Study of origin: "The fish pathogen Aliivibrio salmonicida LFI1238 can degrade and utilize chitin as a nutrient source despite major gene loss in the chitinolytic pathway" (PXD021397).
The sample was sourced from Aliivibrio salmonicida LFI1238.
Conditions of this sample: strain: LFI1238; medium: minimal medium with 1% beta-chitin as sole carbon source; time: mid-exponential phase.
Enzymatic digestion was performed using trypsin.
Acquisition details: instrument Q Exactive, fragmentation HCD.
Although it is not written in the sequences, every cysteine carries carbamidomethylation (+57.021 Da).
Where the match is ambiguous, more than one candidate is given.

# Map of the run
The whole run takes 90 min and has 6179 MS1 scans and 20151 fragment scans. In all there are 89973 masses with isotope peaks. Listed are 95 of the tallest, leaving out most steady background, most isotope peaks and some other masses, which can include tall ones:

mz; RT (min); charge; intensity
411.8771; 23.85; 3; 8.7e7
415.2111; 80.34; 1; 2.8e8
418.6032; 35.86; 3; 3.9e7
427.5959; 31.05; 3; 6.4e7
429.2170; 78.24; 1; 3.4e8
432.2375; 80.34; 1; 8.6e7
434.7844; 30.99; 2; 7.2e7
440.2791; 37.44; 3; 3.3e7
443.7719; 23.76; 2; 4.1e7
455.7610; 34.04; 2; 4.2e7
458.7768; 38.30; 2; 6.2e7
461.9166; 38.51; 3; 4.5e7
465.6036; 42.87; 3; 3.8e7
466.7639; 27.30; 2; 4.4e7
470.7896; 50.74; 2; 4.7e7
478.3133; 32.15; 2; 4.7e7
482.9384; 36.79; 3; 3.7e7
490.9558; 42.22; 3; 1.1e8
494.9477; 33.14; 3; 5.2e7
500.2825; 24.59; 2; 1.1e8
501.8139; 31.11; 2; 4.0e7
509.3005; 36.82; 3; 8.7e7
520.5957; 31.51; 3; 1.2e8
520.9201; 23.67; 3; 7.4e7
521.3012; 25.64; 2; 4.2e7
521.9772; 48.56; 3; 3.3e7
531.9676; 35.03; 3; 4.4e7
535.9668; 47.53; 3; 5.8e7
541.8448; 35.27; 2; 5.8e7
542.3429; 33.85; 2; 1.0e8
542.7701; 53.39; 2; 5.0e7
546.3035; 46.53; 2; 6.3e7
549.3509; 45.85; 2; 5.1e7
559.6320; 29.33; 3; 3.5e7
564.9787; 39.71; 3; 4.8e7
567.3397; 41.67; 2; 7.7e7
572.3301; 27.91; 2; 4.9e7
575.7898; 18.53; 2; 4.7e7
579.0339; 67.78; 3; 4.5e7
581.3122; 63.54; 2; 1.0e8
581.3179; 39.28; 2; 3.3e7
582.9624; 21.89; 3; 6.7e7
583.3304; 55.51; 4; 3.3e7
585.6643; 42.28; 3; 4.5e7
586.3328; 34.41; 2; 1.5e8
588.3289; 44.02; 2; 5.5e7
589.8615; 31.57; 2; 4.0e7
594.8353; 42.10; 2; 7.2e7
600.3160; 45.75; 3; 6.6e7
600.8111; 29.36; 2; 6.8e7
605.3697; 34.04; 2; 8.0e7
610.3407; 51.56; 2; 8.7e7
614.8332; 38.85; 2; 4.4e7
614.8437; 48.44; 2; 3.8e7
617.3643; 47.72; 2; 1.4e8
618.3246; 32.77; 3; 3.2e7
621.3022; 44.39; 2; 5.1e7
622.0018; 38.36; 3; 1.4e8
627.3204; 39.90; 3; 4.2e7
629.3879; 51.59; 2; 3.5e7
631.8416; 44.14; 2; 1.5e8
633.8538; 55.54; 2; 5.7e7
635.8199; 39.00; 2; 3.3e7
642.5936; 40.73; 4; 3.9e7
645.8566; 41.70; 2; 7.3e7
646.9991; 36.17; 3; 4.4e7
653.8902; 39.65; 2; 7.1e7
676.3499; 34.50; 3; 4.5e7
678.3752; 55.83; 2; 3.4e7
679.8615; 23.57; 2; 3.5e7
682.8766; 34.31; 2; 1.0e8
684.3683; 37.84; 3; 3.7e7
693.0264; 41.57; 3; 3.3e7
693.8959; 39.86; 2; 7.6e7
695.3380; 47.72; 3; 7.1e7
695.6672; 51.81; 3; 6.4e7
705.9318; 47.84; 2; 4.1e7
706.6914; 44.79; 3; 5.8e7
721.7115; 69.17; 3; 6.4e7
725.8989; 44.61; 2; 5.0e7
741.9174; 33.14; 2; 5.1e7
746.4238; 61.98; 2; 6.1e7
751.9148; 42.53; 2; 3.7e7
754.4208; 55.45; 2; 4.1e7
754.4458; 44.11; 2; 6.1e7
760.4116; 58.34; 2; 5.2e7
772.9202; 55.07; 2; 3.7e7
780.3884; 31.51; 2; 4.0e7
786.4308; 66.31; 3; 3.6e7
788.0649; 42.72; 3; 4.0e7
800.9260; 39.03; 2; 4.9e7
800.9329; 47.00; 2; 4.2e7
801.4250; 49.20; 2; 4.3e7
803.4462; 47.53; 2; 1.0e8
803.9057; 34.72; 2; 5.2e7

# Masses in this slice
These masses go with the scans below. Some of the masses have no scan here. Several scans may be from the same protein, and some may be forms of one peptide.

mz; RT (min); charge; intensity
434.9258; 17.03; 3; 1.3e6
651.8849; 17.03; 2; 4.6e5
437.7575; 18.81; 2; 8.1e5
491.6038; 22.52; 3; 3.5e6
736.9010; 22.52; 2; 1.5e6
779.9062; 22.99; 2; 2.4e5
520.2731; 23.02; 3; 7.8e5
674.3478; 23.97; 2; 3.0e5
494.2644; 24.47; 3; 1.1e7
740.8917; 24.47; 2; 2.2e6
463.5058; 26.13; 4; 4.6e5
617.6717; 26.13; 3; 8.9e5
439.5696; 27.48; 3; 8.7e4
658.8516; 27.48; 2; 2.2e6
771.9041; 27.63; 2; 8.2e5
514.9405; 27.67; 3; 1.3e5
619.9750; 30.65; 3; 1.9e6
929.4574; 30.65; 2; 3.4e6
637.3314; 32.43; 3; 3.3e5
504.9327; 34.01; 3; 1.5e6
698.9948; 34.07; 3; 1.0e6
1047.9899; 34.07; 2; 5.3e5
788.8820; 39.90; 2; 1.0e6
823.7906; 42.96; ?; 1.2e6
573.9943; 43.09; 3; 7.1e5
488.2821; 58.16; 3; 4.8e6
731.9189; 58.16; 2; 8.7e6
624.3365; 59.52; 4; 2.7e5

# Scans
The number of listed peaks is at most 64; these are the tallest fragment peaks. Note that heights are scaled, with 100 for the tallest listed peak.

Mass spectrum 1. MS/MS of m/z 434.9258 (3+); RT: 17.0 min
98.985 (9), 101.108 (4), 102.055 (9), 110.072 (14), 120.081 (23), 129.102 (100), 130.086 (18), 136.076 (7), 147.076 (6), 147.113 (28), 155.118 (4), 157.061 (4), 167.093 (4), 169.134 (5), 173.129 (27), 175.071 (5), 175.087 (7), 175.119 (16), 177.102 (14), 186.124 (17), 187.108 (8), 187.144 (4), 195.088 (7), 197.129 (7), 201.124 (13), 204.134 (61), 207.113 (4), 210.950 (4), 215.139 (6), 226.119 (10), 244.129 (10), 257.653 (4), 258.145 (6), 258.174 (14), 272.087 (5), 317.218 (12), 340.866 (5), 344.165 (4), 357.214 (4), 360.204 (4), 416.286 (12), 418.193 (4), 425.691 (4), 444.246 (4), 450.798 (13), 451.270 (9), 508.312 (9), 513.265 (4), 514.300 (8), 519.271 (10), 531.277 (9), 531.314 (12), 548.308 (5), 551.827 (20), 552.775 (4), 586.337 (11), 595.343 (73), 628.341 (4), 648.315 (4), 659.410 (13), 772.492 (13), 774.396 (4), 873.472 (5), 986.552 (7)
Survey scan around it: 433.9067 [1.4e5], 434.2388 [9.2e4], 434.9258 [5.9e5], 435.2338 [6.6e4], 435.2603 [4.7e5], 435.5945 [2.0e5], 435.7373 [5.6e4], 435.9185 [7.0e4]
Peak annotations:
m/z 101.108: immonium K
m/z 129.102: y1-H2O
m/z 130.086: y1-NH3
m/z 147.076: internal-SS-CO
m/z 147.113: y1
m/z 157.061: internal-SS-H2O
m/z 173.129: a2
m/z 175.071: internal-SS
m/z 186.124: y2-H2O
m/z 187.108: y2-NH3
m/z 201.124: b2
m/z 204.134: y2
m/z 244.129: internal-DK
m/z 317.218: y3
m/z 357.214: internal-DKI
m/z 416.286: y4
m/z 418.193: internal-SSDK
m/z 444.246: b8^2+
m/z 450.798: y8^2+
m/z 508.312: y9^2+
m/z 513.265: b5-H2O
m/z 531.277: b5
m/z 531.314: y5
m/z 551.827: y10^2+
m/z 586.337: y11-H2O^2+
m/z 595.343: y11^2+
m/z 659.410: y6
m/z 772.492: y7
m/z 986.552: b9
Sequences that fit: {"ISSDKIKDVIGK": 0.99}
Source protein: Polyribonucleotide nucleotidyltransferase (pnp, B6ENE6)

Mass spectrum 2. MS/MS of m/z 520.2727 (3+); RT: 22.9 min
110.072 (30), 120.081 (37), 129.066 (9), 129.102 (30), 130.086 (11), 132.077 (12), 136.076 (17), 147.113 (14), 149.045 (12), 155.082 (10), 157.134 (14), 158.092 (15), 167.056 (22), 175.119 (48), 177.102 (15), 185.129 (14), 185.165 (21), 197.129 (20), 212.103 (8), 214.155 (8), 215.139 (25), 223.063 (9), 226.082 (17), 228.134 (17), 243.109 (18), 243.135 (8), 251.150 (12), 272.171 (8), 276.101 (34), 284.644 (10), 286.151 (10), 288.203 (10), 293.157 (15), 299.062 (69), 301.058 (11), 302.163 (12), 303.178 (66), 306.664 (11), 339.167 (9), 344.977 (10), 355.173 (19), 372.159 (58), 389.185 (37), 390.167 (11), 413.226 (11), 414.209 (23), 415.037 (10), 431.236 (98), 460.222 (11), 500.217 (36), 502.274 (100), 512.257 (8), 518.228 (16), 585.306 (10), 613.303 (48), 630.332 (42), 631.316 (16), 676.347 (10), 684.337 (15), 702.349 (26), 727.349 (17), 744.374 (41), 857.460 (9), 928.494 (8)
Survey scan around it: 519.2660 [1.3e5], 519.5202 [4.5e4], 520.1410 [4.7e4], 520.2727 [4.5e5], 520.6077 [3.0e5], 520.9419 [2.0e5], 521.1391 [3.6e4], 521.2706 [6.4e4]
Peak annotations:
m/z 129.066: internal-GA
m/z 157.134: internal-IA-CO
m/z 158.092: y1-NH3
m/z 175.119: y1
m/z 185.129: internal-IA
m/z 215.139: a2
m/z 228.134: internal-LN
m/z 243.109: internal-NQ
m/z 243.135: b2
m/z 276.101: internal-M[+15.9949]Q
m/z 286.151: y3-NH3
m/z 303.178: y3
m/z 372.159: b3-H2O
m/z 389.185: internal-IM[+15.9949]Q
m/z 390.167: b3
m/z 413.226: y4-H2O
m/z 414.209: y4-NH3
m/z 431.236: y4
m/z 460.222: internal-M[+15.9949]QIA
m/z 500.217: b4-H2O
m/z 502.274: y5
m/z 518.228: b4
m/z 613.303: b5-H2O
m/z 630.332: y6
m/z 631.316: b5
m/z 684.337: b6-H2O
m/z 702.349: b6
m/z 727.349: y7-NH3
m/z 744.374: y7
m/z 857.460: y8
m/z 928.494: y9
Sequences that fit: {"EIM[+15.9949]QIALNQAQGAR": 0.99}
Source protein: Polyribonucleotide nucleotidyltransferase (pnp, B6ENE6)

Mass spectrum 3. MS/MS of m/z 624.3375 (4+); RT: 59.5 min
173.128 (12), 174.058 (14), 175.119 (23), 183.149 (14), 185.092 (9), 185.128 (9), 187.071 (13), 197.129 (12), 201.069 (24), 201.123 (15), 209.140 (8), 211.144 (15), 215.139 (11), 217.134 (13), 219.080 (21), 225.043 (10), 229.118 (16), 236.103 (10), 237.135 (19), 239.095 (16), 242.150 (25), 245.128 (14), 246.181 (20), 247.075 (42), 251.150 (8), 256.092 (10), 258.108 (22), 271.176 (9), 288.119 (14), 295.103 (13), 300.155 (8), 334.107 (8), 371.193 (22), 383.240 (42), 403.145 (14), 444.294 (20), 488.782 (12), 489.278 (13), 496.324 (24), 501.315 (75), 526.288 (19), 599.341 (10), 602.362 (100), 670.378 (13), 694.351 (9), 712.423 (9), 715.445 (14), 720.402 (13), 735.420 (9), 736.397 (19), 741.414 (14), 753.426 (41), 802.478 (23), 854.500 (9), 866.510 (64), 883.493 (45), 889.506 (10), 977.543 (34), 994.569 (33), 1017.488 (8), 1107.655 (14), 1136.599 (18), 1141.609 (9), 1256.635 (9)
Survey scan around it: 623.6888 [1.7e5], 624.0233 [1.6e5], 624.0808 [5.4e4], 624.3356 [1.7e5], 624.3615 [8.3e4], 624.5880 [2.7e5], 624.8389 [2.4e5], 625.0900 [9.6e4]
Peak annotations:
m/z 219.080: a2
m/z 246.181: y2
m/z 247.075: b2
m/z 258.108: internal-DAA
m/z 288.119: internal-SAE
m/z 300.155: internal-LDA
m/z 334.107: b3
m/z 371.193: internal-LQE
m/z 383.240: y3
m/z 403.145: internal-DSAE
m/z 488.782: y8-H2O^2+
m/z 489.278: y8-NH3^2+
m/z 496.324: y4
m/z 735.420: y6-H2O
m/z 736.397: y6-NH3
m/z 753.426: y6
m/z 866.510: y7
m/z 977.543: y8-NH3
m/z 994.569: y8
m/z 1017.488: b9
m/z 1107.655: y9
Sequences that fit: {"MDSAEIKELLDAALQLQEIHVK": 0.90}
Source protein: BolA-like protein (VSAL_I0510, B6EMB4)
Probably mixed in: IPFPITVDPSSITGGVIR/3 at m/z 623.69, with y1 175.119, b2 211.144, y4 444.294, y5 501.315, y6 602.362, y7 715.445, y8 802.478, b8 883.493, y9 889.506

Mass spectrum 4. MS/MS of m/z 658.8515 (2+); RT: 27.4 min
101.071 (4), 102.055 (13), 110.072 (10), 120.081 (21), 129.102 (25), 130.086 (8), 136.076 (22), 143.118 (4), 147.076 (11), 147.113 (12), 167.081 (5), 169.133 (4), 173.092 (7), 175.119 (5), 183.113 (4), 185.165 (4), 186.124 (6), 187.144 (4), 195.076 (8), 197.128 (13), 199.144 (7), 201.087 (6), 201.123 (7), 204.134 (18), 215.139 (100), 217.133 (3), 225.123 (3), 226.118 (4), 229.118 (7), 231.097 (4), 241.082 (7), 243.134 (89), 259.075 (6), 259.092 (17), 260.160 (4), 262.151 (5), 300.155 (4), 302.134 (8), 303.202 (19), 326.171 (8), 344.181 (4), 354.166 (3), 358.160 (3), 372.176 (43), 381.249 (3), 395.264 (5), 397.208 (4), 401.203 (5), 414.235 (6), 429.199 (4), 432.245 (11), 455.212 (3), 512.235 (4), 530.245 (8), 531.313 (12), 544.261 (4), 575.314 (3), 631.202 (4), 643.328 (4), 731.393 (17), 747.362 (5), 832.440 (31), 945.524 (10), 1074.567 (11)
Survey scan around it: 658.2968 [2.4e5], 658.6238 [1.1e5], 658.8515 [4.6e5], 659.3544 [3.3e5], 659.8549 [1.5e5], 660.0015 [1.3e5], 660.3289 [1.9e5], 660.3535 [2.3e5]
Peak annotations:
m/z 102.055: immonium E
m/z 129.102: y1-H2O
m/z 130.086: y1-NH3
m/z 147.113: y1
m/z 173.092: internal-TA
m/z 186.124: y2-H2O
m/z 201.087: internal-AE
m/z 201.123: internal-EV-CO
m/z 204.134: y2
m/z 215.139: a2
m/z 225.123: b2-H2O
m/z 229.118: internal-EV
m/z 231.097: internal-EE-CO
m/z 241.082: internal-EE-H2O
m/z 243.134: b2
m/z 259.092: internal-EE
m/z 300.155: internal-AEV
m/z 302.134: internal-TAE
m/z 303.202: y3
m/z 344.181: a3
m/z 354.166: b3-H2O
m/z 358.160: internal-EVE
m/z 372.176: b3
m/z 401.203: internal-TAEV
m/z 414.235: y4-H2O
m/z 429.199: internal-AEVE
m/z 432.245: y4
m/z 531.313: y5
m/z 643.328: y6-NH3
m/z 731.393: y7
m/z 832.440: y8
m/z 945.524: y9
m/z 1074.567: y10
Sequences that fit: {"IEEITAEVEVGK": 0.99}
Source protein: Polyribonucleotide nucleotidyltransferase (pnp, B6ENE6)

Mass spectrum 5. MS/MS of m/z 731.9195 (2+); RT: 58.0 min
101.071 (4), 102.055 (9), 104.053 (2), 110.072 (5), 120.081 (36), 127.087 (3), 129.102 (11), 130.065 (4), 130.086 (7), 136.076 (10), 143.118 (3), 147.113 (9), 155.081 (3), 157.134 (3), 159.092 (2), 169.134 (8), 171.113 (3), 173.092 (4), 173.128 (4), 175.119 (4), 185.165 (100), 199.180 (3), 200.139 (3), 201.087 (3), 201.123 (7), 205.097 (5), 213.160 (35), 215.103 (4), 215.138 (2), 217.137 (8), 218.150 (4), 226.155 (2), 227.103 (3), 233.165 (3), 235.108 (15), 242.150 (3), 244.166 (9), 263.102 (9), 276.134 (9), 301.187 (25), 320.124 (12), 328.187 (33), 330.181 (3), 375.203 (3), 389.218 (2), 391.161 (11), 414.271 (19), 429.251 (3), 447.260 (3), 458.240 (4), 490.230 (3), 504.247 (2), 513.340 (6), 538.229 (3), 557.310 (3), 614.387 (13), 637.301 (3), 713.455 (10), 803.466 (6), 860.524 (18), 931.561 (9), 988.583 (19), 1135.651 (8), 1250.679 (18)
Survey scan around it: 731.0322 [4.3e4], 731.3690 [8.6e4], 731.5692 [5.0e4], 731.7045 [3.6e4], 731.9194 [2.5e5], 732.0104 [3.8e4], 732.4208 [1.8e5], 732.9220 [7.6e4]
Peak annotations:
m/z 120.081: immonium F
m/z 127.087: internal-GP-CO
m/z 129.102: y1-H2O
m/z 130.086: y1-NH3
m/z 143.118: internal-LG-CO
m/z 147.113: y1
m/z 155.081: internal-GP
m/z 171.113: internal-LG
m/z 173.128: internal-VT-CO
m/z 185.165: a2
m/z 201.123: internal-VT
m/z 205.097: internal-FG
m/z 213.160: b2
m/z 215.103: internal-VD
m/z 226.155: y2-H2O
m/z 235.108: internal-DF-CO
m/z 244.166: y2
m/z 263.102: internal-DF
m/z 276.134: internal-FGA
m/z 301.187: y3
m/z 320.124: internal-DFG
m/z 328.187: b3
m/z 375.203: internal-GAFV
m/z 391.161: internal-DFGA
m/z 414.271: y4
m/z 447.260: internal-FVTV
m/z 513.340: y5
m/z 614.387: y6
m/z 713.455: y7
m/z 860.524: y8
m/z 931.561: y9
m/z 988.583: y10
m/z 1135.651: y11
m/z 1250.679: y12
Sequences that fit: {"IVDFGAFVTVLGPK": 0.99}
Source protein: Polyribonucleotide nucleotidyltransferase (pnp, B6ENE6)

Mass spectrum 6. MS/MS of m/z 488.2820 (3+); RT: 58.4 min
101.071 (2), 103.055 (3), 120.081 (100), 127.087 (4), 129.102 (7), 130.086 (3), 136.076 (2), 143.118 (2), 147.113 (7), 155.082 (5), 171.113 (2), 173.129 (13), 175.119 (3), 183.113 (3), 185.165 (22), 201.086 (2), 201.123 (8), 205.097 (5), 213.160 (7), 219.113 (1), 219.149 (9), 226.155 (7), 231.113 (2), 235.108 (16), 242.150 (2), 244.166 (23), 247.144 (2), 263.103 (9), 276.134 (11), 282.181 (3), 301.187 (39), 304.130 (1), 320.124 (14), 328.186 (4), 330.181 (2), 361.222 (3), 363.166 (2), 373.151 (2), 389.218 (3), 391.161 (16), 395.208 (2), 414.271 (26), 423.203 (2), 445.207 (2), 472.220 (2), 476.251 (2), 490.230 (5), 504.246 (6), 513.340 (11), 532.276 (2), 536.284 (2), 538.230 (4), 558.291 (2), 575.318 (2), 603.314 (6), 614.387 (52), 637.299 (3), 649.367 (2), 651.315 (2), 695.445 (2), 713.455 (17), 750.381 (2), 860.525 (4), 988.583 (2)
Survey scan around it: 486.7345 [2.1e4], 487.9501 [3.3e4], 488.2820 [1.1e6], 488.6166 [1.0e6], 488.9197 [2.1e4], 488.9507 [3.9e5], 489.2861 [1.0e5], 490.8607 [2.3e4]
The same neutral mass as scan 5, in a different charge state and at about the same time. Recurring here: that scan's y2, y3, y4, y5, y6, y7, y8 and y10.
Peak annotations:
m/z 120.081: immonium F
m/z 127.087: internal-GP-CO
m/z 129.102: y1-H2O
m/z 130.086: y1-NH3
m/z 143.118: internal-LG-CO
m/z 147.113: y1
m/z 155.082: internal-GP
m/z 171.113: internal-LG
m/z 173.129: internal-VT-CO
m/z 183.113: internal-VT-H2O
m/z 185.165: a2
m/z 201.123: internal-VT
m/z 205.097: internal-FG
m/z 213.160: b2
m/z 219.113: internal-AF
m/z 219.149: internal-FV-CO
m/z 226.155: y2-H2O
m/z 235.108: internal-DF-CO
m/z 244.166: y2
m/z 247.144: internal-FV
m/z 263.103: internal-DF
m/z 276.134: internal-FGA
m/z 301.187: y3
m/z 320.124: internal-DFG
m/z 328.186: b3
m/z 391.161: internal-DFGA
m/z 414.271: y4
m/z 423.203: internal-FGAF
m/z 513.340: y5
m/z 532.276: b5
m/z 575.318: a6
m/z 603.314: b6
m/z 614.387: y6
m/z 695.445: y7-H2O
m/z 713.455: y7
m/z 750.381: b7
m/z 860.525: y8
m/z 988.583: y10
Sequences that fit: {"IVDFGAFVTVLGPK": 0.99}
Source protein: Polyribonucleotide nucleotidyltransferase (pnp, B6ENE6)

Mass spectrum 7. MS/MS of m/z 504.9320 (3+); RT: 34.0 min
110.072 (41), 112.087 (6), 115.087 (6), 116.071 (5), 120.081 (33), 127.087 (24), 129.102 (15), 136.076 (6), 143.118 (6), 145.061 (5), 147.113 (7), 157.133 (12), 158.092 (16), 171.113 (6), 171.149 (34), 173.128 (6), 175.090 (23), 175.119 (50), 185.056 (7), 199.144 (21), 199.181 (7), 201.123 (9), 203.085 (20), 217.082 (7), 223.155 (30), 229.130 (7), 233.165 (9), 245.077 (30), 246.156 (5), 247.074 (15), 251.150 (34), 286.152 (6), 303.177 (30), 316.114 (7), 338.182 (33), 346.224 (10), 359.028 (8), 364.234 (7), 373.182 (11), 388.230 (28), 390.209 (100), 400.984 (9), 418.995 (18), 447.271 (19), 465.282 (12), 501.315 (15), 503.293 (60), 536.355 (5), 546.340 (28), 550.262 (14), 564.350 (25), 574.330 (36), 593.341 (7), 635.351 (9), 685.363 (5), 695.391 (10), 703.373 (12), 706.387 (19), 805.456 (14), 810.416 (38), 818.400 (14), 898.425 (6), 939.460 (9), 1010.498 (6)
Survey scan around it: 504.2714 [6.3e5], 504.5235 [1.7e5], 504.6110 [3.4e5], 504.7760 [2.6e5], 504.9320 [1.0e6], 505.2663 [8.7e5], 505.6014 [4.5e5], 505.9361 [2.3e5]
Peak annotations:
m/z 110.072: immonium H
m/z 112.087: immonium R-NH3
m/z 145.061: internal-SG
m/z 158.092: y1-NH3
m/z 173.128: internal-TV-CO
m/z 175.119: y1
m/z 201.123: internal-TV
m/z 217.082: internal-DE-CO
m/z 223.155: a2
m/z 229.130: y2-NH3
m/z 245.077: internal-DE
m/z 246.156: y2
m/z 247.074: internal-MD
m/z 251.150: b2
m/z 286.152: y3-NH3
m/z 303.177: y3
m/z 316.114: internal-DEA
m/z 346.224: b3-H2O
m/z 364.234: b3
m/z 373.182: y4-NH3
m/z 390.209: y4
m/z 447.271: b4-H2O
m/z 465.282: b4
m/z 503.293: y5
m/z 536.355: a5
m/z 546.340: b5-H2O
m/z 564.350: b5
m/z 574.330: y6
m/z 685.363: y7-H2O
m/z 695.391: b6
m/z 703.373: y7
m/z 810.416: b7
m/z 818.400: y8
m/z 939.460: b8
m/z 1010.498: b9
Sequences that fit: {"HILTVMDEAISGAR": 0.99}
Source protein: Polyribonucleotide nucleotidyltransferase (pnp, B6ENE6)

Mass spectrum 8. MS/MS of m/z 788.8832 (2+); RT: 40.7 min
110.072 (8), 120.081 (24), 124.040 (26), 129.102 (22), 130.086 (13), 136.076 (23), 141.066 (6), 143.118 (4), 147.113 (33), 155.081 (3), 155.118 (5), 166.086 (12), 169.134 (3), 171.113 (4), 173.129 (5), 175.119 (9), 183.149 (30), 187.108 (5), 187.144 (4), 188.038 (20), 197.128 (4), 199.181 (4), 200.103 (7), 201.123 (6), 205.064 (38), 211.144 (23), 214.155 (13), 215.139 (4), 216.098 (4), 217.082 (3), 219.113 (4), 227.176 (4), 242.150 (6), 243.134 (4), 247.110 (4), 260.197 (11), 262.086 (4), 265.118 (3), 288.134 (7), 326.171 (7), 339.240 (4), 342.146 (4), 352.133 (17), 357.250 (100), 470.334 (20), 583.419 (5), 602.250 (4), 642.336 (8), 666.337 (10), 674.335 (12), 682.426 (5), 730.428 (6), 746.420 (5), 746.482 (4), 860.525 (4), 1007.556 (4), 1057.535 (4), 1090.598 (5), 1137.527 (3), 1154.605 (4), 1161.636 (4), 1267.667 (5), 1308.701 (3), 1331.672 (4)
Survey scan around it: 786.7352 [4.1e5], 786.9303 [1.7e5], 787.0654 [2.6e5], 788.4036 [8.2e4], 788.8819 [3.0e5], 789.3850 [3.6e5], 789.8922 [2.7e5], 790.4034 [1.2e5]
Peak annotations: none
Sequences that fit: no confident match

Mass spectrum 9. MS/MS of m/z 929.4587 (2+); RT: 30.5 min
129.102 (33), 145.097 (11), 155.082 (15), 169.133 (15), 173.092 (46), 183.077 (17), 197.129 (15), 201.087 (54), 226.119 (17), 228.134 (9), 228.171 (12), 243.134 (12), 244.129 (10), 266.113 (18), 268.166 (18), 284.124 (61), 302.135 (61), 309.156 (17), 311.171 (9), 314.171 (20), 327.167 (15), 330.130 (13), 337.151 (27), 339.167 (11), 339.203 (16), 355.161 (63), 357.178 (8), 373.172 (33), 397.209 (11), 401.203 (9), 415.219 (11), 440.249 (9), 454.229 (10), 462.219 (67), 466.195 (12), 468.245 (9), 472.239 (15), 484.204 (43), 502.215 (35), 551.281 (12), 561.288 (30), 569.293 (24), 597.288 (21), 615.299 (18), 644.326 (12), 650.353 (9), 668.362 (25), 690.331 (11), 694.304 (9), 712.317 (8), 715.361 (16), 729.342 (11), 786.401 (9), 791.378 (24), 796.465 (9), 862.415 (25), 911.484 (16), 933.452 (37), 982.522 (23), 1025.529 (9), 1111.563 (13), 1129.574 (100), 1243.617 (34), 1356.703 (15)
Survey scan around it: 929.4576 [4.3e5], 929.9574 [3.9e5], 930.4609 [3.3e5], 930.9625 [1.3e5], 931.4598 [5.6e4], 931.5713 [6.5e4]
Peak annotations:
m/z 169.133: internal-PV-CO
m/z 173.092: a2
m/z 183.077: b2-H2O
m/z 197.129: internal-PV
m/z 201.087: b2
m/z 228.134: internal-LN
m/z 228.171: internal-VK
m/z 243.134: internal-EL
m/z 244.129: internal-KD
m/z 268.166: internal-PVA
m/z 284.124: b3-H2O
m/z 302.135: b3
m/z 311.171: internal-NPV
m/z 314.171: internal-AEL
m/z 339.167: internal-ELN-H2O
m/z 339.203: internal-PVAA
m/z 355.161: b4-H2O
m/z 357.178: internal-ELN
m/z 373.172: b4
m/z 401.203: internal-ATEV
m/z 415.219: internal-TAEL
m/z 440.249: internal-PVAAT
m/z 454.229: internal-ELNP
m/z 462.219: y4
m/z 472.239: internal-EVKD
m/z 484.204: b5-H2O
m/z 502.215: b5
m/z 561.288: y5
m/z 569.293: internal-PVAATE
m/z 597.288: b6-H2O
m/z 615.299: b6
m/z 690.331: y6
m/z 712.317: b7-NH3
m/z 729.342: b7
m/z 791.378: y7
m/z 862.415: y8
m/z 933.452: y9
m/z 1111.563: y11-H2O
m/z 1129.574: y11
m/z 1243.617: y12
m/z 1356.703: y13
Sequences that fit: {"EATAELNPVAATEVKDAE": 0.99}
Source protein: Polyribonucleotide nucleotidyltransferase (pnp, B6ENE6)

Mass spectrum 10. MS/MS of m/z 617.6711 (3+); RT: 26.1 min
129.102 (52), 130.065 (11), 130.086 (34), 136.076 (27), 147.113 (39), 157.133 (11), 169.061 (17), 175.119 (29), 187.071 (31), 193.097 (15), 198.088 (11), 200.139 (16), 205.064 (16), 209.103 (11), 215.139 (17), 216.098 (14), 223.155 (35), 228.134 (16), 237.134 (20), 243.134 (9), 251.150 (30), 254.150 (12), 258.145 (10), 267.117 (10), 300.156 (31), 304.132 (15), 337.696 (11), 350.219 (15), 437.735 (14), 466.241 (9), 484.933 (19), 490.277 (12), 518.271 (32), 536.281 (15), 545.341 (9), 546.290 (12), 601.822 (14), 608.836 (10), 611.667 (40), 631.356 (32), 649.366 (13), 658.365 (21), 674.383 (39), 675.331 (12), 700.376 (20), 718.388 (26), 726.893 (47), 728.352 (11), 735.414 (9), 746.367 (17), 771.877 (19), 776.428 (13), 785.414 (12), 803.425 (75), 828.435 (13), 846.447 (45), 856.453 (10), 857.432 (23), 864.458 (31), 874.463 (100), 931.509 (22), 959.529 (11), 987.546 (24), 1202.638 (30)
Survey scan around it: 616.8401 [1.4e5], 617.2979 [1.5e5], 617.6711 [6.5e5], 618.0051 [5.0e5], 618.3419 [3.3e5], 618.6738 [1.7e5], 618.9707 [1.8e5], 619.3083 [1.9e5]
Peak annotations:
m/z 129.102: y1-H2O
m/z 130.086: y1-NH3
m/z 147.113: y1
m/z 169.061: b2-H2O
m/z 187.071: b2
m/z 198.088: internal-SQ-H2O
m/z 215.139: internal-IE-CO
m/z 216.098: internal-SQ
m/z 223.155: internal-HI-CO
m/z 237.134: internal-VH
m/z 243.134: internal-IE
m/z 251.150: internal-HI
m/z 258.145: y2-H2O
m/z 300.156: b3
m/z 337.696: y5^2+
m/z 350.219: internal-LVH
m/z 437.735: y7^2+
m/z 466.241: internal-HISQ
m/z 518.271: b5-H2O
m/z 536.281: b5
m/z 545.341: y4
m/z 601.822: y10^2+
m/z 611.667: parent-H2O^3+
m/z 631.356: b6-H2O
m/z 649.366: b6
m/z 658.365: y11^2+
m/z 674.383: y5
m/z 718.388: b7-H2O
m/z 726.893: y12^2+
m/z 776.428: y13^2+
m/z 785.414: y6-H2O
m/z 803.425: y6
m/z 846.447: b8-H2O
m/z 856.453: y7-H2O
m/z 857.432: y7-NH3
m/z 864.458: b8
m/z 874.463: y7
m/z 959.529: b9-H2O
m/z 987.546: y8
m/z 1202.638: y10
Sequences that fit: {"EGLVHISQIAEERIEK": 0.99}
Source protein: Polyribonucleotide nucleotidyltransferase (pnp, B6ENE6)

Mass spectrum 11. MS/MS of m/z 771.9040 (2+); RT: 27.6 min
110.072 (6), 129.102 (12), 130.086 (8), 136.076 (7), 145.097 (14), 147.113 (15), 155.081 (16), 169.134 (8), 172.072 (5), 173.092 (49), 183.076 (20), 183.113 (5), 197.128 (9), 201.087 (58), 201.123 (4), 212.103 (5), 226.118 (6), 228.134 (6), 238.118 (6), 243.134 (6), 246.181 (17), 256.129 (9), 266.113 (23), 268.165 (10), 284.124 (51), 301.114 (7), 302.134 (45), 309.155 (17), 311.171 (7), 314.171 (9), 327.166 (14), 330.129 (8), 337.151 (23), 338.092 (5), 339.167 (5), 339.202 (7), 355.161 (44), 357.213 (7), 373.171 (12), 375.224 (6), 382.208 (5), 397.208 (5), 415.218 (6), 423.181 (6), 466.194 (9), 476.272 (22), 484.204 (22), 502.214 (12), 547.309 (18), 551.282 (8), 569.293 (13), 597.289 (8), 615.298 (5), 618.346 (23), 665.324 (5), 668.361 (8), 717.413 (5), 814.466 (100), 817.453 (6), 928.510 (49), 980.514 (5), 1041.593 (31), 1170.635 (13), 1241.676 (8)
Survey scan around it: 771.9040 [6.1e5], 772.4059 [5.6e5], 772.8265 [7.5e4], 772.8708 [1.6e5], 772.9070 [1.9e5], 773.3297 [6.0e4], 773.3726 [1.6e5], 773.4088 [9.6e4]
Compared with scan 9, the neutral mass is about 315.11 Da lighter. Recurring here: scan 9's b2, b3, b4, b5 and b6. Shifted by that mass: that scan's y4 to 147.113 (y1 here), y5 to 246.181 (y2 here), y6 to 375.224 (y3 here), y7 to 476.272 (y4 here), y8 to 547.309 (y5 here).
Peak annotations:
m/z 129.102: y1-H2O
m/z 130.086: y1-NH3
m/z 147.113: y1
m/z 169.134: internal-PV-CO
m/z 173.092: a2
m/z 183.076: b2-H2O
m/z 197.128: internal-PV
m/z 201.087: b2
m/z 212.103: internal-NP
m/z 228.134: internal-LN
m/z 243.134: internal-EL
m/z 246.181: y2
m/z 268.165: internal-PVA
m/z 284.124: b3-H2O
m/z 302.134: b3
m/z 311.171: internal-NPV
m/z 314.171: internal-AEL
m/z 339.202: internal-PVAA
m/z 355.161: b4-H2O
m/z 357.213: y3-H2O
m/z 373.171: b4
m/z 375.224: y3
m/z 382.208: internal-NPVA
m/z 415.218: internal-TAEL
m/z 476.272: y4
m/z 484.204: b5-H2O
m/z 502.214: b5
m/z 547.309: y5
m/z 569.293: internal-PVAATE
m/z 597.289: b6-H2O
m/z 615.298: b6
m/z 618.346: y6
m/z 717.413: y7
m/z 814.466: y8
m/z 928.510: y9
m/z 1041.593: y10
m/z 1170.635: y11
m/z 1241.676: y12
Sequences that fit: {"EATAELNPVAATEVK": 0.99}
Source protein: Polyribonucleotide nucleotidyltransferase (pnp, B6ENE6)

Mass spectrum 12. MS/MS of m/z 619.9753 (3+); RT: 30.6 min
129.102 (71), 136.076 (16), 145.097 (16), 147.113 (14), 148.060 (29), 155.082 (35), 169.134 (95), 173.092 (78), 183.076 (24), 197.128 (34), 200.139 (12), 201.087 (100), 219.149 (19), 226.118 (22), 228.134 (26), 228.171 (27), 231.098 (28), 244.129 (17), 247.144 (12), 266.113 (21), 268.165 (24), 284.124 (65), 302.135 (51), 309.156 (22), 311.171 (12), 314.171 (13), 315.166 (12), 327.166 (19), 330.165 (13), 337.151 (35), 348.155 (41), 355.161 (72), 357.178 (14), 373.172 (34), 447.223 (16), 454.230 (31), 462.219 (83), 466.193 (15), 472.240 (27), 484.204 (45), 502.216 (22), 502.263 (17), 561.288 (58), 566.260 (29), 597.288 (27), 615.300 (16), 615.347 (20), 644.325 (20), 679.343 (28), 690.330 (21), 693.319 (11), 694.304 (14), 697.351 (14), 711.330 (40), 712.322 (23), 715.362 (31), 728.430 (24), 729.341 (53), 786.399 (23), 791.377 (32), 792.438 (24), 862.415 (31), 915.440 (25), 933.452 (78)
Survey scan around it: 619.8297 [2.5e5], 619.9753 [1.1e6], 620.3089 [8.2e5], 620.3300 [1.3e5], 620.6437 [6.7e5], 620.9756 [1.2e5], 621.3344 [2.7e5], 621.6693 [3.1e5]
The same neutral mass as scan 9, at another charge and at about the same time. Shared peaks include scan 9's b6, b7, y4, y5, y6, y7, y8 and y9.
Peak annotations:
m/z 148.060: y1
m/z 169.134: internal-PV-CO
m/z 173.092: a2
m/z 183.076: b2-H2O
m/z 197.128: internal-PV
m/z 200.139: internal-LN-CO
m/z 201.087: b2
m/z 228.134: internal-LN
m/z 228.171: internal-VK
m/z 231.098: internal-TE
m/z 244.129: internal-KD
m/z 268.165: internal-PVA
m/z 284.124: b3-H2O
m/z 302.135: b3
m/z 311.171: internal-NPV
m/z 314.171: internal-AEL
m/z 315.166: internal-KDA
m/z 330.165: internal-TEV
m/z 355.161: b4-H2O
m/z 357.178: internal-ELN
m/z 373.172: b4
m/z 454.230: internal-ELNP
m/z 462.219: y4
m/z 472.240: internal-EVKD
m/z 484.204: b5-H2O
m/z 502.216: b5
m/z 561.288: y5
m/z 597.288: b6-H2O
m/z 615.300: b6
m/z 690.330: y6
m/z 711.330: b7-H2O
m/z 712.322: b7-NH3
m/z 729.341: b7
m/z 791.377: y7
m/z 862.415: y8
m/z 915.440: y9-H2O
m/z 933.452: y9
Sequences that fit: {"EATAELNPVAATEVKDAE": 0.99}
Source protein: Polyribonucleotide nucleotidyltransferase (pnp, B6ENE6)

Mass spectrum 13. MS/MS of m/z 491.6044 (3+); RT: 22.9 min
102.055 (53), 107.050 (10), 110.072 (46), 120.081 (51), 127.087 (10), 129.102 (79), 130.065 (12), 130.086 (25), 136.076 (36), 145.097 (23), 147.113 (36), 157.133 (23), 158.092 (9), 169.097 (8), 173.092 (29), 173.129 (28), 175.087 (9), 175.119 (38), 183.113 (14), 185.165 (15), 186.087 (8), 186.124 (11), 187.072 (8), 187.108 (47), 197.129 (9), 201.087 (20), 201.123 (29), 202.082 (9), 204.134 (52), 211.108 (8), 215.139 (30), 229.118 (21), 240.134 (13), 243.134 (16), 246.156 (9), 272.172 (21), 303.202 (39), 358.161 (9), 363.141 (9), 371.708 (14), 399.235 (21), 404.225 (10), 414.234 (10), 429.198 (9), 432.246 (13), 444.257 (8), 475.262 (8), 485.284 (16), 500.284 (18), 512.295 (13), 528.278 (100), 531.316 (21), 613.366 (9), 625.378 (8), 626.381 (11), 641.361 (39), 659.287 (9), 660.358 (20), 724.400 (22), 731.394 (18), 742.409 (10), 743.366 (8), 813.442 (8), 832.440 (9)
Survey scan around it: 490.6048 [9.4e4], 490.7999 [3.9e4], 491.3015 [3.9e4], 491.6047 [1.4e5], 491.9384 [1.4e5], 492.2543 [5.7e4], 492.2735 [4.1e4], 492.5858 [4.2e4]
Relative to scan 4, the neutral mass is about 156.10 Da heavier. Shared peaks include that scan's y1, y2, y3, y4, y5, y7 and y8. Moved by the same mass: that scan's b2 to 399.235 (b3 here), b3 to 528.278 (b4 here).
Peak annotations:
m/z 102.055: immonium E
m/z 127.087: b2-NH3^2+
m/z 129.102: y1-H2O
m/z 130.086: y1-NH3
m/z 147.113: y1
m/z 186.124: y2-H2O
m/z 187.108: y2-NH3
m/z 204.134: y2
m/z 303.202: y3
m/z 358.161: internal-EVE
m/z 371.708: b6^2+
m/z 399.235: b3
m/z 414.234: y4-H2O
m/z 429.198: internal-AEVE
m/z 432.246: y4
m/z 500.284: a4
m/z 528.278: b4
m/z 531.316: y5
m/z 613.366: a5
m/z 641.361: b5
m/z 660.358: y6
m/z 724.400: b6-H2O
m/z 731.394: y7
m/z 742.409: b6
m/z 813.442: b7
m/z 832.440: y8
Sequences that fit: {"RIEEITAEVEVGK": 0.99}
Source protein: Polyribonucleotide nucleotidyltransferase (pnp, B6ENE6)

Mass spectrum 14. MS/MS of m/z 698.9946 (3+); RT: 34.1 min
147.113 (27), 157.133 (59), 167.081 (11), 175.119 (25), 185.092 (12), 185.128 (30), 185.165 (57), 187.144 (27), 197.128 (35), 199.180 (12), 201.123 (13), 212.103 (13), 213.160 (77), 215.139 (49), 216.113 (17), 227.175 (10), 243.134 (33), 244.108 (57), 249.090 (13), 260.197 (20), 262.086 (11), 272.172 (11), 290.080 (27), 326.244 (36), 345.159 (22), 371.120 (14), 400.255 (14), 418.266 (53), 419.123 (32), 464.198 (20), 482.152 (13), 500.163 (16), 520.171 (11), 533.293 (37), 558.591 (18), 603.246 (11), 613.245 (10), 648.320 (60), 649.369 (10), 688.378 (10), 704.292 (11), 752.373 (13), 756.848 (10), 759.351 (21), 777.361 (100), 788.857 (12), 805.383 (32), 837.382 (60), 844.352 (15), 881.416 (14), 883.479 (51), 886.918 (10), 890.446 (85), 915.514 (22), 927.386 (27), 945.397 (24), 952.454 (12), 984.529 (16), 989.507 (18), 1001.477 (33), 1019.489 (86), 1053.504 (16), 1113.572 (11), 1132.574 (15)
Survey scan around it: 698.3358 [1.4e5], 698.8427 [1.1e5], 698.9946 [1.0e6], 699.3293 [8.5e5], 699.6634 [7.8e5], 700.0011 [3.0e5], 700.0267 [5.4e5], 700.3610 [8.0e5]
Peak annotations:
m/z 147.113: y1
m/z 157.133: a2
m/z 185.128: b2
m/z 187.144: internal-TI-CO
m/z 197.128: internal-TI-H2O
m/z 201.123: y4-NH3^2+
m/z 215.139: internal-TI
m/z 243.134: internal-IE
m/z 260.197: y2
m/z 262.086: internal-CE-CO
m/z 290.080: internal-CE
m/z 345.159: b3
m/z 400.255: y4-H2O
m/z 418.266: y4
m/z 419.123: internal-CEE
m/z 520.171: internal-CEET
m/z 533.293: y5
m/z 603.246: b5
m/z 648.320: y6
m/z 704.292: b6
m/z 759.351: y7-H2O
m/z 777.361: y7
m/z 844.352: b8-H2O
m/z 890.446: y8
m/z 945.397: b9-H2O
m/z 1001.477: y9-H2O
m/z 1019.489: y9
m/z 1132.574: y10
Sequences that fit: {"ALCEETGTTIEIEDDGTIK": 0.99}
Source protein: Polyribonucleotide nucleotidyltransferase (pnp, B6ENE6)

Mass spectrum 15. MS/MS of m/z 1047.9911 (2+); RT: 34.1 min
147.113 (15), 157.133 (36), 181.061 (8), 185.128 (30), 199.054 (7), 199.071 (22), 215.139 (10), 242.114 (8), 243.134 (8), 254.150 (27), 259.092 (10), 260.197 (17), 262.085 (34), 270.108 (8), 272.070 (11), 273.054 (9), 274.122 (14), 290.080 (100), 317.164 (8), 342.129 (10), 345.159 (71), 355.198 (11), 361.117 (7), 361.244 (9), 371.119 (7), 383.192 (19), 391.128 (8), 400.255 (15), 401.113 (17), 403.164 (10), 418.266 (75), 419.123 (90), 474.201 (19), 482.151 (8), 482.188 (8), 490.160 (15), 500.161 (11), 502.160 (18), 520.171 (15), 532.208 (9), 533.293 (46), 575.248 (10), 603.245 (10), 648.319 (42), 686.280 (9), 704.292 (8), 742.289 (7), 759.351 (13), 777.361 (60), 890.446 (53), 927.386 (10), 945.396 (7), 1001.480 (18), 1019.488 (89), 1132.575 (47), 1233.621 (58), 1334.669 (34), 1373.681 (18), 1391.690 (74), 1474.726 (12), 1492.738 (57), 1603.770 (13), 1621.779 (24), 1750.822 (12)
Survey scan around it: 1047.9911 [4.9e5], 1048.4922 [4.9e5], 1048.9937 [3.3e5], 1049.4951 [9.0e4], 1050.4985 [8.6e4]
The same neutral mass as scan 14, in a different charge state and at about the same time. Shared peaks include that scan's y2, y4, y5, y6, y7, y8, y9 and y10.
Peak annotations:
m/z 147.113: y1
m/z 157.133: a2
m/z 185.128: b2
m/z 215.139: internal-TI
m/z 243.134: internal-IE
m/z 259.092: internal-EE
m/z 260.197: y2
m/z 262.085: internal-CE-CO
m/z 272.070: internal-CE-H2O
m/z 274.122: internal-LC
m/z 290.080: internal-CE
m/z 317.164: a3
m/z 345.159: b3
m/z 361.244: y3
m/z 400.255: y4-H2O
m/z 401.113: internal-CEE-H2O
m/z 403.164: internal-LCE
m/z 418.266: y4
m/z 419.123: internal-CEE
m/z 474.201: b4
m/z 520.171: internal-CEET
m/z 532.208: internal-LCEE
m/z 533.293: y5
m/z 575.248: a5
m/z 603.245: b5
m/z 648.319: y6
m/z 686.280: b6-H2O
m/z 704.292: b6
m/z 759.351: y7-H2O
m/z 777.361: y7
m/z 890.446: y8
m/z 945.396: b9-H2O
m/z 1001.480: y9-H2O
m/z 1019.488: y9
m/z 1132.575: y10
m/z 1233.621: y11
m/z 1334.669: y12
m/z 1373.681: y13-H2O
m/z 1391.690: y13
m/z 1474.726: y14-H2O
m/z 1492.738: y14
m/z 1603.770: y15-H2O
m/z 1621.779: y15
m/z 1750.822: y16
Sequences that fit: {"ALCEETGTTIEIEDDGTIK": 0.99}
Source protein: Polyribonucleotide nucleotidyltransferase (pnp, B6ENE6)

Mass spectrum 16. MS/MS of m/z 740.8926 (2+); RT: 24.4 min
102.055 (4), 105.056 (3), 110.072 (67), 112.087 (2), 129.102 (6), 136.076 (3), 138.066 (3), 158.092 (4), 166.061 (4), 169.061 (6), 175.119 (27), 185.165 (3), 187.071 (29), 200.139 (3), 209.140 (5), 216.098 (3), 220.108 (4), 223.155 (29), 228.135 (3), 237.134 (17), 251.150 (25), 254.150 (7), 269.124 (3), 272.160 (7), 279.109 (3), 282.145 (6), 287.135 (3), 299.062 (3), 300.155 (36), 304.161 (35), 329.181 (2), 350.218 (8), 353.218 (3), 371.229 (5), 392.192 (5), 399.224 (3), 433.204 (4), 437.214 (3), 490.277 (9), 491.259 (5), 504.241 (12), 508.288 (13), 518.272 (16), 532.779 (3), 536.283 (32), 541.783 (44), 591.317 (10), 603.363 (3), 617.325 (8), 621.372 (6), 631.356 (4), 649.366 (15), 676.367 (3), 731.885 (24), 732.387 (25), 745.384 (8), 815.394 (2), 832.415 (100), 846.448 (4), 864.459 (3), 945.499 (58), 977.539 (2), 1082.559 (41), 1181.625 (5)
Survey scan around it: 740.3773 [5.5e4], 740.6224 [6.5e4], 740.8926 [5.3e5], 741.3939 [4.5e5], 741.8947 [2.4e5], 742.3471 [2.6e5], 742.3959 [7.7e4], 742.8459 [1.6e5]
Compared with scan 10, this peptide measures about 370.22 Da lighter. Recurring here: scan 10's b2, b3, b5, b6 and b8. Shifted by that mass: that scan's y4 to 175.119 (y1 here), y5 to 304.161 (y2 here), y6 to 433.204 (y3 here), y7 to 504.241 (y4 here), y8 to 617.325 (y5 here).
Peak annotations:
m/z 102.055: a1
m/z 110.072: immonium H
m/z 112.087: immonium R-NH3
m/z 158.092: y1-NH3
m/z 169.061: b2-H2O
m/z 175.119: y1
m/z 187.071: b2
m/z 209.140: internal-VH-CO
m/z 216.098: internal-SQ
m/z 223.155: internal-HI-CO
m/z 237.134: internal-VH
m/z 251.150: internal-HI
m/z 272.160: a3
m/z 282.145: b3-H2O
m/z 287.135: y2-NH3
m/z 300.155: b3
m/z 304.161: y2
m/z 329.181: internal-ISQ
m/z 350.218: internal-LVH
m/z 371.229: a4
m/z 399.224: b4
m/z 433.204: y3
m/z 504.241: y4
m/z 508.288: a5
m/z 518.272: b5-H2O
m/z 532.779: y9-H2O^2+
m/z 536.283: b5
m/z 541.783: y9^2+
m/z 591.317: y10^2+
m/z 617.325: y5
m/z 621.372: a6
m/z 631.356: b6-H2O
m/z 649.366: b6
m/z 676.367: y12^2+
m/z 731.885: parent-H2O^2+
m/z 732.387: parent-H2O^2+ iso1
m/z 745.384: y6
m/z 815.394: y7-NH3
m/z 832.415: y7
m/z 846.448: b8-H2O
m/z 864.459: b8
m/z 945.499: y8
m/z 977.539: b9
m/z 1082.559: y9
m/z 1181.625: y10
Sequences that fit: {"EGLVHISQIAEER": 0.99}
Source protein: Polyribonucleotide nucleotidyltransferase (pnp, B6ENE6)

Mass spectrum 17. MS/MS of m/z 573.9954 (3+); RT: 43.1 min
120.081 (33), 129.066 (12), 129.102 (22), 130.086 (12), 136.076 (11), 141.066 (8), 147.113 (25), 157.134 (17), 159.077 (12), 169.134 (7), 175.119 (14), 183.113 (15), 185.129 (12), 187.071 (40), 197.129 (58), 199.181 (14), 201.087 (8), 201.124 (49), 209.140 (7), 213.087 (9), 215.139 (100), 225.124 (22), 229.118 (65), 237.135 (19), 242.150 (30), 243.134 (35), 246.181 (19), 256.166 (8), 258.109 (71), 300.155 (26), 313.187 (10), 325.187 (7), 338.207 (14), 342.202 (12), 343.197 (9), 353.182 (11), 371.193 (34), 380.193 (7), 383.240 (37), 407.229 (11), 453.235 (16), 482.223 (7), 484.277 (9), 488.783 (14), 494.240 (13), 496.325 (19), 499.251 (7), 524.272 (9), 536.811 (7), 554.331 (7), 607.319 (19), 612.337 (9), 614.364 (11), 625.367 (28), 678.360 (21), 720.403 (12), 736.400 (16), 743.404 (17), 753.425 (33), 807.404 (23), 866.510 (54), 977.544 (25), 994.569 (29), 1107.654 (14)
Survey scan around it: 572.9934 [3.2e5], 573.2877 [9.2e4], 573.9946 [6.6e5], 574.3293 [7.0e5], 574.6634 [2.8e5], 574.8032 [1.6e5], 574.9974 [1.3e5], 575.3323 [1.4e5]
Relative to scan 3, the neutral mass is about 774.36 Da lighter. The peaks in common include scan 3's y2, y3, y4, y6, y7, y8 and y9. Shifted by that mass: that scan's b9 to 243.134 (b2 here).
Peak annotations:
m/z 129.102: y1-H2O
m/z 130.086: y1-NH3
m/z 147.113: y1
m/z 215.139: a2
m/z 225.124: b2-H2O
m/z 243.134: b2
m/z 246.181: y2
m/z 256.166: internal-AAL
m/z 258.109: internal-DAA
m/z 300.155: internal-LDA
m/z 313.187: y5^2+
m/z 338.207: b3-H2O
m/z 342.202: internal-LLD
m/z 353.182: internal-LQE-H2O
m/z 371.193: internal-LQE
m/z 380.193: internal-EIH
m/z 383.240: y3
m/z 453.235: b4-H2O
m/z 484.277: internal-LQEI
m/z 488.783: y8-H2O^2+
m/z 496.325: y4
m/z 499.251: internal-QLQE
m/z 524.272: b5-H2O
m/z 554.331: y9^2+
m/z 625.367: y5
m/z 736.400: y6-NH3
m/z 753.425: y6
m/z 866.510: y7
m/z 977.544: y8-NH3
m/z 994.569: y8
m/z 1107.654: y9
Sequences that fit: {"ELLDAALQLQEIHVK": 0.99}
Source protein: BolA-like protein (VSAL_I0510, B6EMB4)

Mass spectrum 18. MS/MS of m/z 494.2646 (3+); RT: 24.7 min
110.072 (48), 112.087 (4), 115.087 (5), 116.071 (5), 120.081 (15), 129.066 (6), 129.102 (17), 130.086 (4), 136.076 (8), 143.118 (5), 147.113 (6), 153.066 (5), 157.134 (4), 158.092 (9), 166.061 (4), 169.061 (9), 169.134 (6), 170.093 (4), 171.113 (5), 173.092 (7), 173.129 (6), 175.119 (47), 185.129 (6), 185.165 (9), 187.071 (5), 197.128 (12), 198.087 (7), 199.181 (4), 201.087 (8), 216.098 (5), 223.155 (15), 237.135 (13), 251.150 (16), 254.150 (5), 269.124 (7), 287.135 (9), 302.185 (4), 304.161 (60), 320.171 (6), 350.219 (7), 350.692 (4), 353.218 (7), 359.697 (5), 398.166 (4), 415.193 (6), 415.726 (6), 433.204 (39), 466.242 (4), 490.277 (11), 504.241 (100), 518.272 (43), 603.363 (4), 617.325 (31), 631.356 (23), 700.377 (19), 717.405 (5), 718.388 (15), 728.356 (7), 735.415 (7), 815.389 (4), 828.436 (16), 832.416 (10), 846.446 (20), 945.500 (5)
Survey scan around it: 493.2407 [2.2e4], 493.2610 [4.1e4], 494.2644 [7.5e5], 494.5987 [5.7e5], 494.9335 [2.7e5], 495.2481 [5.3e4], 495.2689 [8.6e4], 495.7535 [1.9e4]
Same neutral mass as scan 16, in a different charge state and at about the same time. The peaks in common include that scan's b2, y1, y2, y3, y4, y5, y7 and y8.
Peak annotations:
m/z 110.072: immonium H
m/z 112.087: immonium R-NH3
m/z 143.118: internal-GL-CO
m/z 157.134: internal-IA-CO
m/z 158.092: y1-NH3
m/z 169.061: b2-H2O
m/z 171.113: internal-GL
m/z 173.092: internal-AE-CO
m/z 175.119: y1
m/z 185.129: internal-IA
m/z 187.071: b2
m/z 198.087: internal-SQ-H2O
m/z 201.087: internal-AE
m/z 216.098: internal-SQ
m/z 223.155: internal-HI-CO
m/z 237.135: internal-VH
m/z 251.150: internal-HI
m/z 287.135: y2-NH3
m/z 304.161: y2
m/z 350.219: internal-LVH
m/z 359.697: b7-H2O^2+
m/z 415.193: y3-H2O
m/z 433.204: y3
m/z 466.242: internal-HISQ
m/z 504.241: y4
m/z 518.272: b5-H2O
m/z 617.325: y5
m/z 631.356: b6-H2O
m/z 718.388: b7-H2O
m/z 728.356: y6-NH3
m/z 815.389: y7-NH3
m/z 832.416: y7
m/z 846.446: b8-H2O
m/z 945.500: y8
Sequences that fit: {"EGLVHISQIAEER": 0.99}
Source protein: Polyribonucleotide nucleotidyltransferase (pnp, B6ENE6)

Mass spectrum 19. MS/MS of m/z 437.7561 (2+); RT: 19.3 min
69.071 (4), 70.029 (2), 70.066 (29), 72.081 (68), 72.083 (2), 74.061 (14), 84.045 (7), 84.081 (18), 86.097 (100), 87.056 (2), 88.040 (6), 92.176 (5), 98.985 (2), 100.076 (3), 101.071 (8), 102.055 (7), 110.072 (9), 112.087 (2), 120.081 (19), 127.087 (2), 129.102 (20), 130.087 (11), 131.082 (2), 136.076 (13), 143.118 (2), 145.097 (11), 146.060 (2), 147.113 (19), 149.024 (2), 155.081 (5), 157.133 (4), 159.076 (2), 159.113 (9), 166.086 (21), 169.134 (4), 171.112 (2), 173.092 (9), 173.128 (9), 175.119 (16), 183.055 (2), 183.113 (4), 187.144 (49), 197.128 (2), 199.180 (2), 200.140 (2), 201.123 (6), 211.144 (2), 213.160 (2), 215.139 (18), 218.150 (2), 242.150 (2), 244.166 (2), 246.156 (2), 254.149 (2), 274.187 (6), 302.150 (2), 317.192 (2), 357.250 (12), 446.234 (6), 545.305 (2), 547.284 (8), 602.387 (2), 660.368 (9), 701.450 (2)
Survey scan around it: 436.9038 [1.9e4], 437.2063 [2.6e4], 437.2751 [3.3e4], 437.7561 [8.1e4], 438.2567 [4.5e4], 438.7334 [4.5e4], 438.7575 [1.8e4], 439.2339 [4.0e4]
Peak annotations:
m/z 72.081: immonium V
m/z 74.061: a1
m/z 84.045: immonium E-H2O
m/z 86.097: immonium L/I
m/z 102.055: immonium E
m/z 112.087: immonium R-NH3
m/z 173.128: internal-LS-CO
m/z 175.119: y1
m/z 183.113: internal-LS-H2O
m/z 187.144: a2
m/z 197.128: b2-H2O
m/z 201.123: internal-LS
m/z 215.139: b2
m/z 274.187: y2
m/z 547.284: y5
m/z 660.368: y6
Sequences that fit: {"TLLSGEVR": 0.30}
Source protein: Uncharacterized protein (VSAL_I1342, B6EKE3), if the peptide is right

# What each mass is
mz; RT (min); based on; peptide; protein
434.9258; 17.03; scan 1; ISSDKIKDVIGK; pnp
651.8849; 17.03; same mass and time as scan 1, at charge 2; ISSDKIKDVIGK; pnp
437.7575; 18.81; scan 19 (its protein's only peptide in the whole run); TLLSGEVR (only a guess); Uncharacterized protein (B6EKE3), if the peptide is right (rests on one peptide)
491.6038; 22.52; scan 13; RIEEITAEVEVGK; pnp
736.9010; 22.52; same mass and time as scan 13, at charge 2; RIEEITAEVEVGK; pnp
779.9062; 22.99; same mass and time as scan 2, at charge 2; EIM[+15.9949]QIALNQAQGAR; pnp
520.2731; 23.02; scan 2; EIM[+15.9949]QIALNQAQGAR; pnp
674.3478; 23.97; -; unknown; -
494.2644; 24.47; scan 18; EGLVHISQIAEER; pnp
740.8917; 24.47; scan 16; EGLVHISQIAEER; pnp
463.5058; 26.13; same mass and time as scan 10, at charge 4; EGLVHISQIAEERIEK; pnp
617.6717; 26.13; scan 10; EGLVHISQIAEERIEK; pnp
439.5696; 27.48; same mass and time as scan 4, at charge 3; IEEITAEVEVGK; pnp
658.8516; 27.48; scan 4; IEEITAEVEVGK; pnp
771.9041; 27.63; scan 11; EATAELNPVAATEVK; pnp
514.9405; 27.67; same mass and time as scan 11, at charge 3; EATAELNPVAATEVK; pnp
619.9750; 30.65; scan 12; EATAELNPVAATEVKDAE; pnp
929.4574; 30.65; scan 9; EATAELNPVAATEVKDAE; pnp
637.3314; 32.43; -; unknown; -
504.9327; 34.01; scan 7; HILTVMDEAISGAR; pnp
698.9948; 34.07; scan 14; ALCEETGTTIEIEDDGTIK; pnp
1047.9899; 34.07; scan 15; ALCEETGTTIEIEDDGTIK; pnp
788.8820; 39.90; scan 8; unknown; -
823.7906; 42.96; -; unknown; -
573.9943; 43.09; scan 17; ELLDAALQLQEIHVK; BolA-like protein (B6EMB4)
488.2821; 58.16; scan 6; IVDFGAFVTVLGPK; pnp
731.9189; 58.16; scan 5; IVDFGAFVTVLGPK; pnp
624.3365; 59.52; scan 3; MDSAEIKELLDAALQLQEIHVK; BolA-like protein (B6EMB4)

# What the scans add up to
- Scans 1, 2, 4, 5, 6, 7, 9, 10, 11, 12, 13, 14, 15, 16 and 18: 11 peptides of Polyribonucleotide nucleotidyltransferase (pnp, B6ENE6). These scans cover residues 518-531, 533-546, 561-572, 579-597, 612-624, 633-662 and 692-709 of its 709 residues.
- Scans 3 and 17: 2 peptides of BolA-like protein (VSAL_I0510, B6EMB4). These scans cover residues 1-22 of its 85 residues.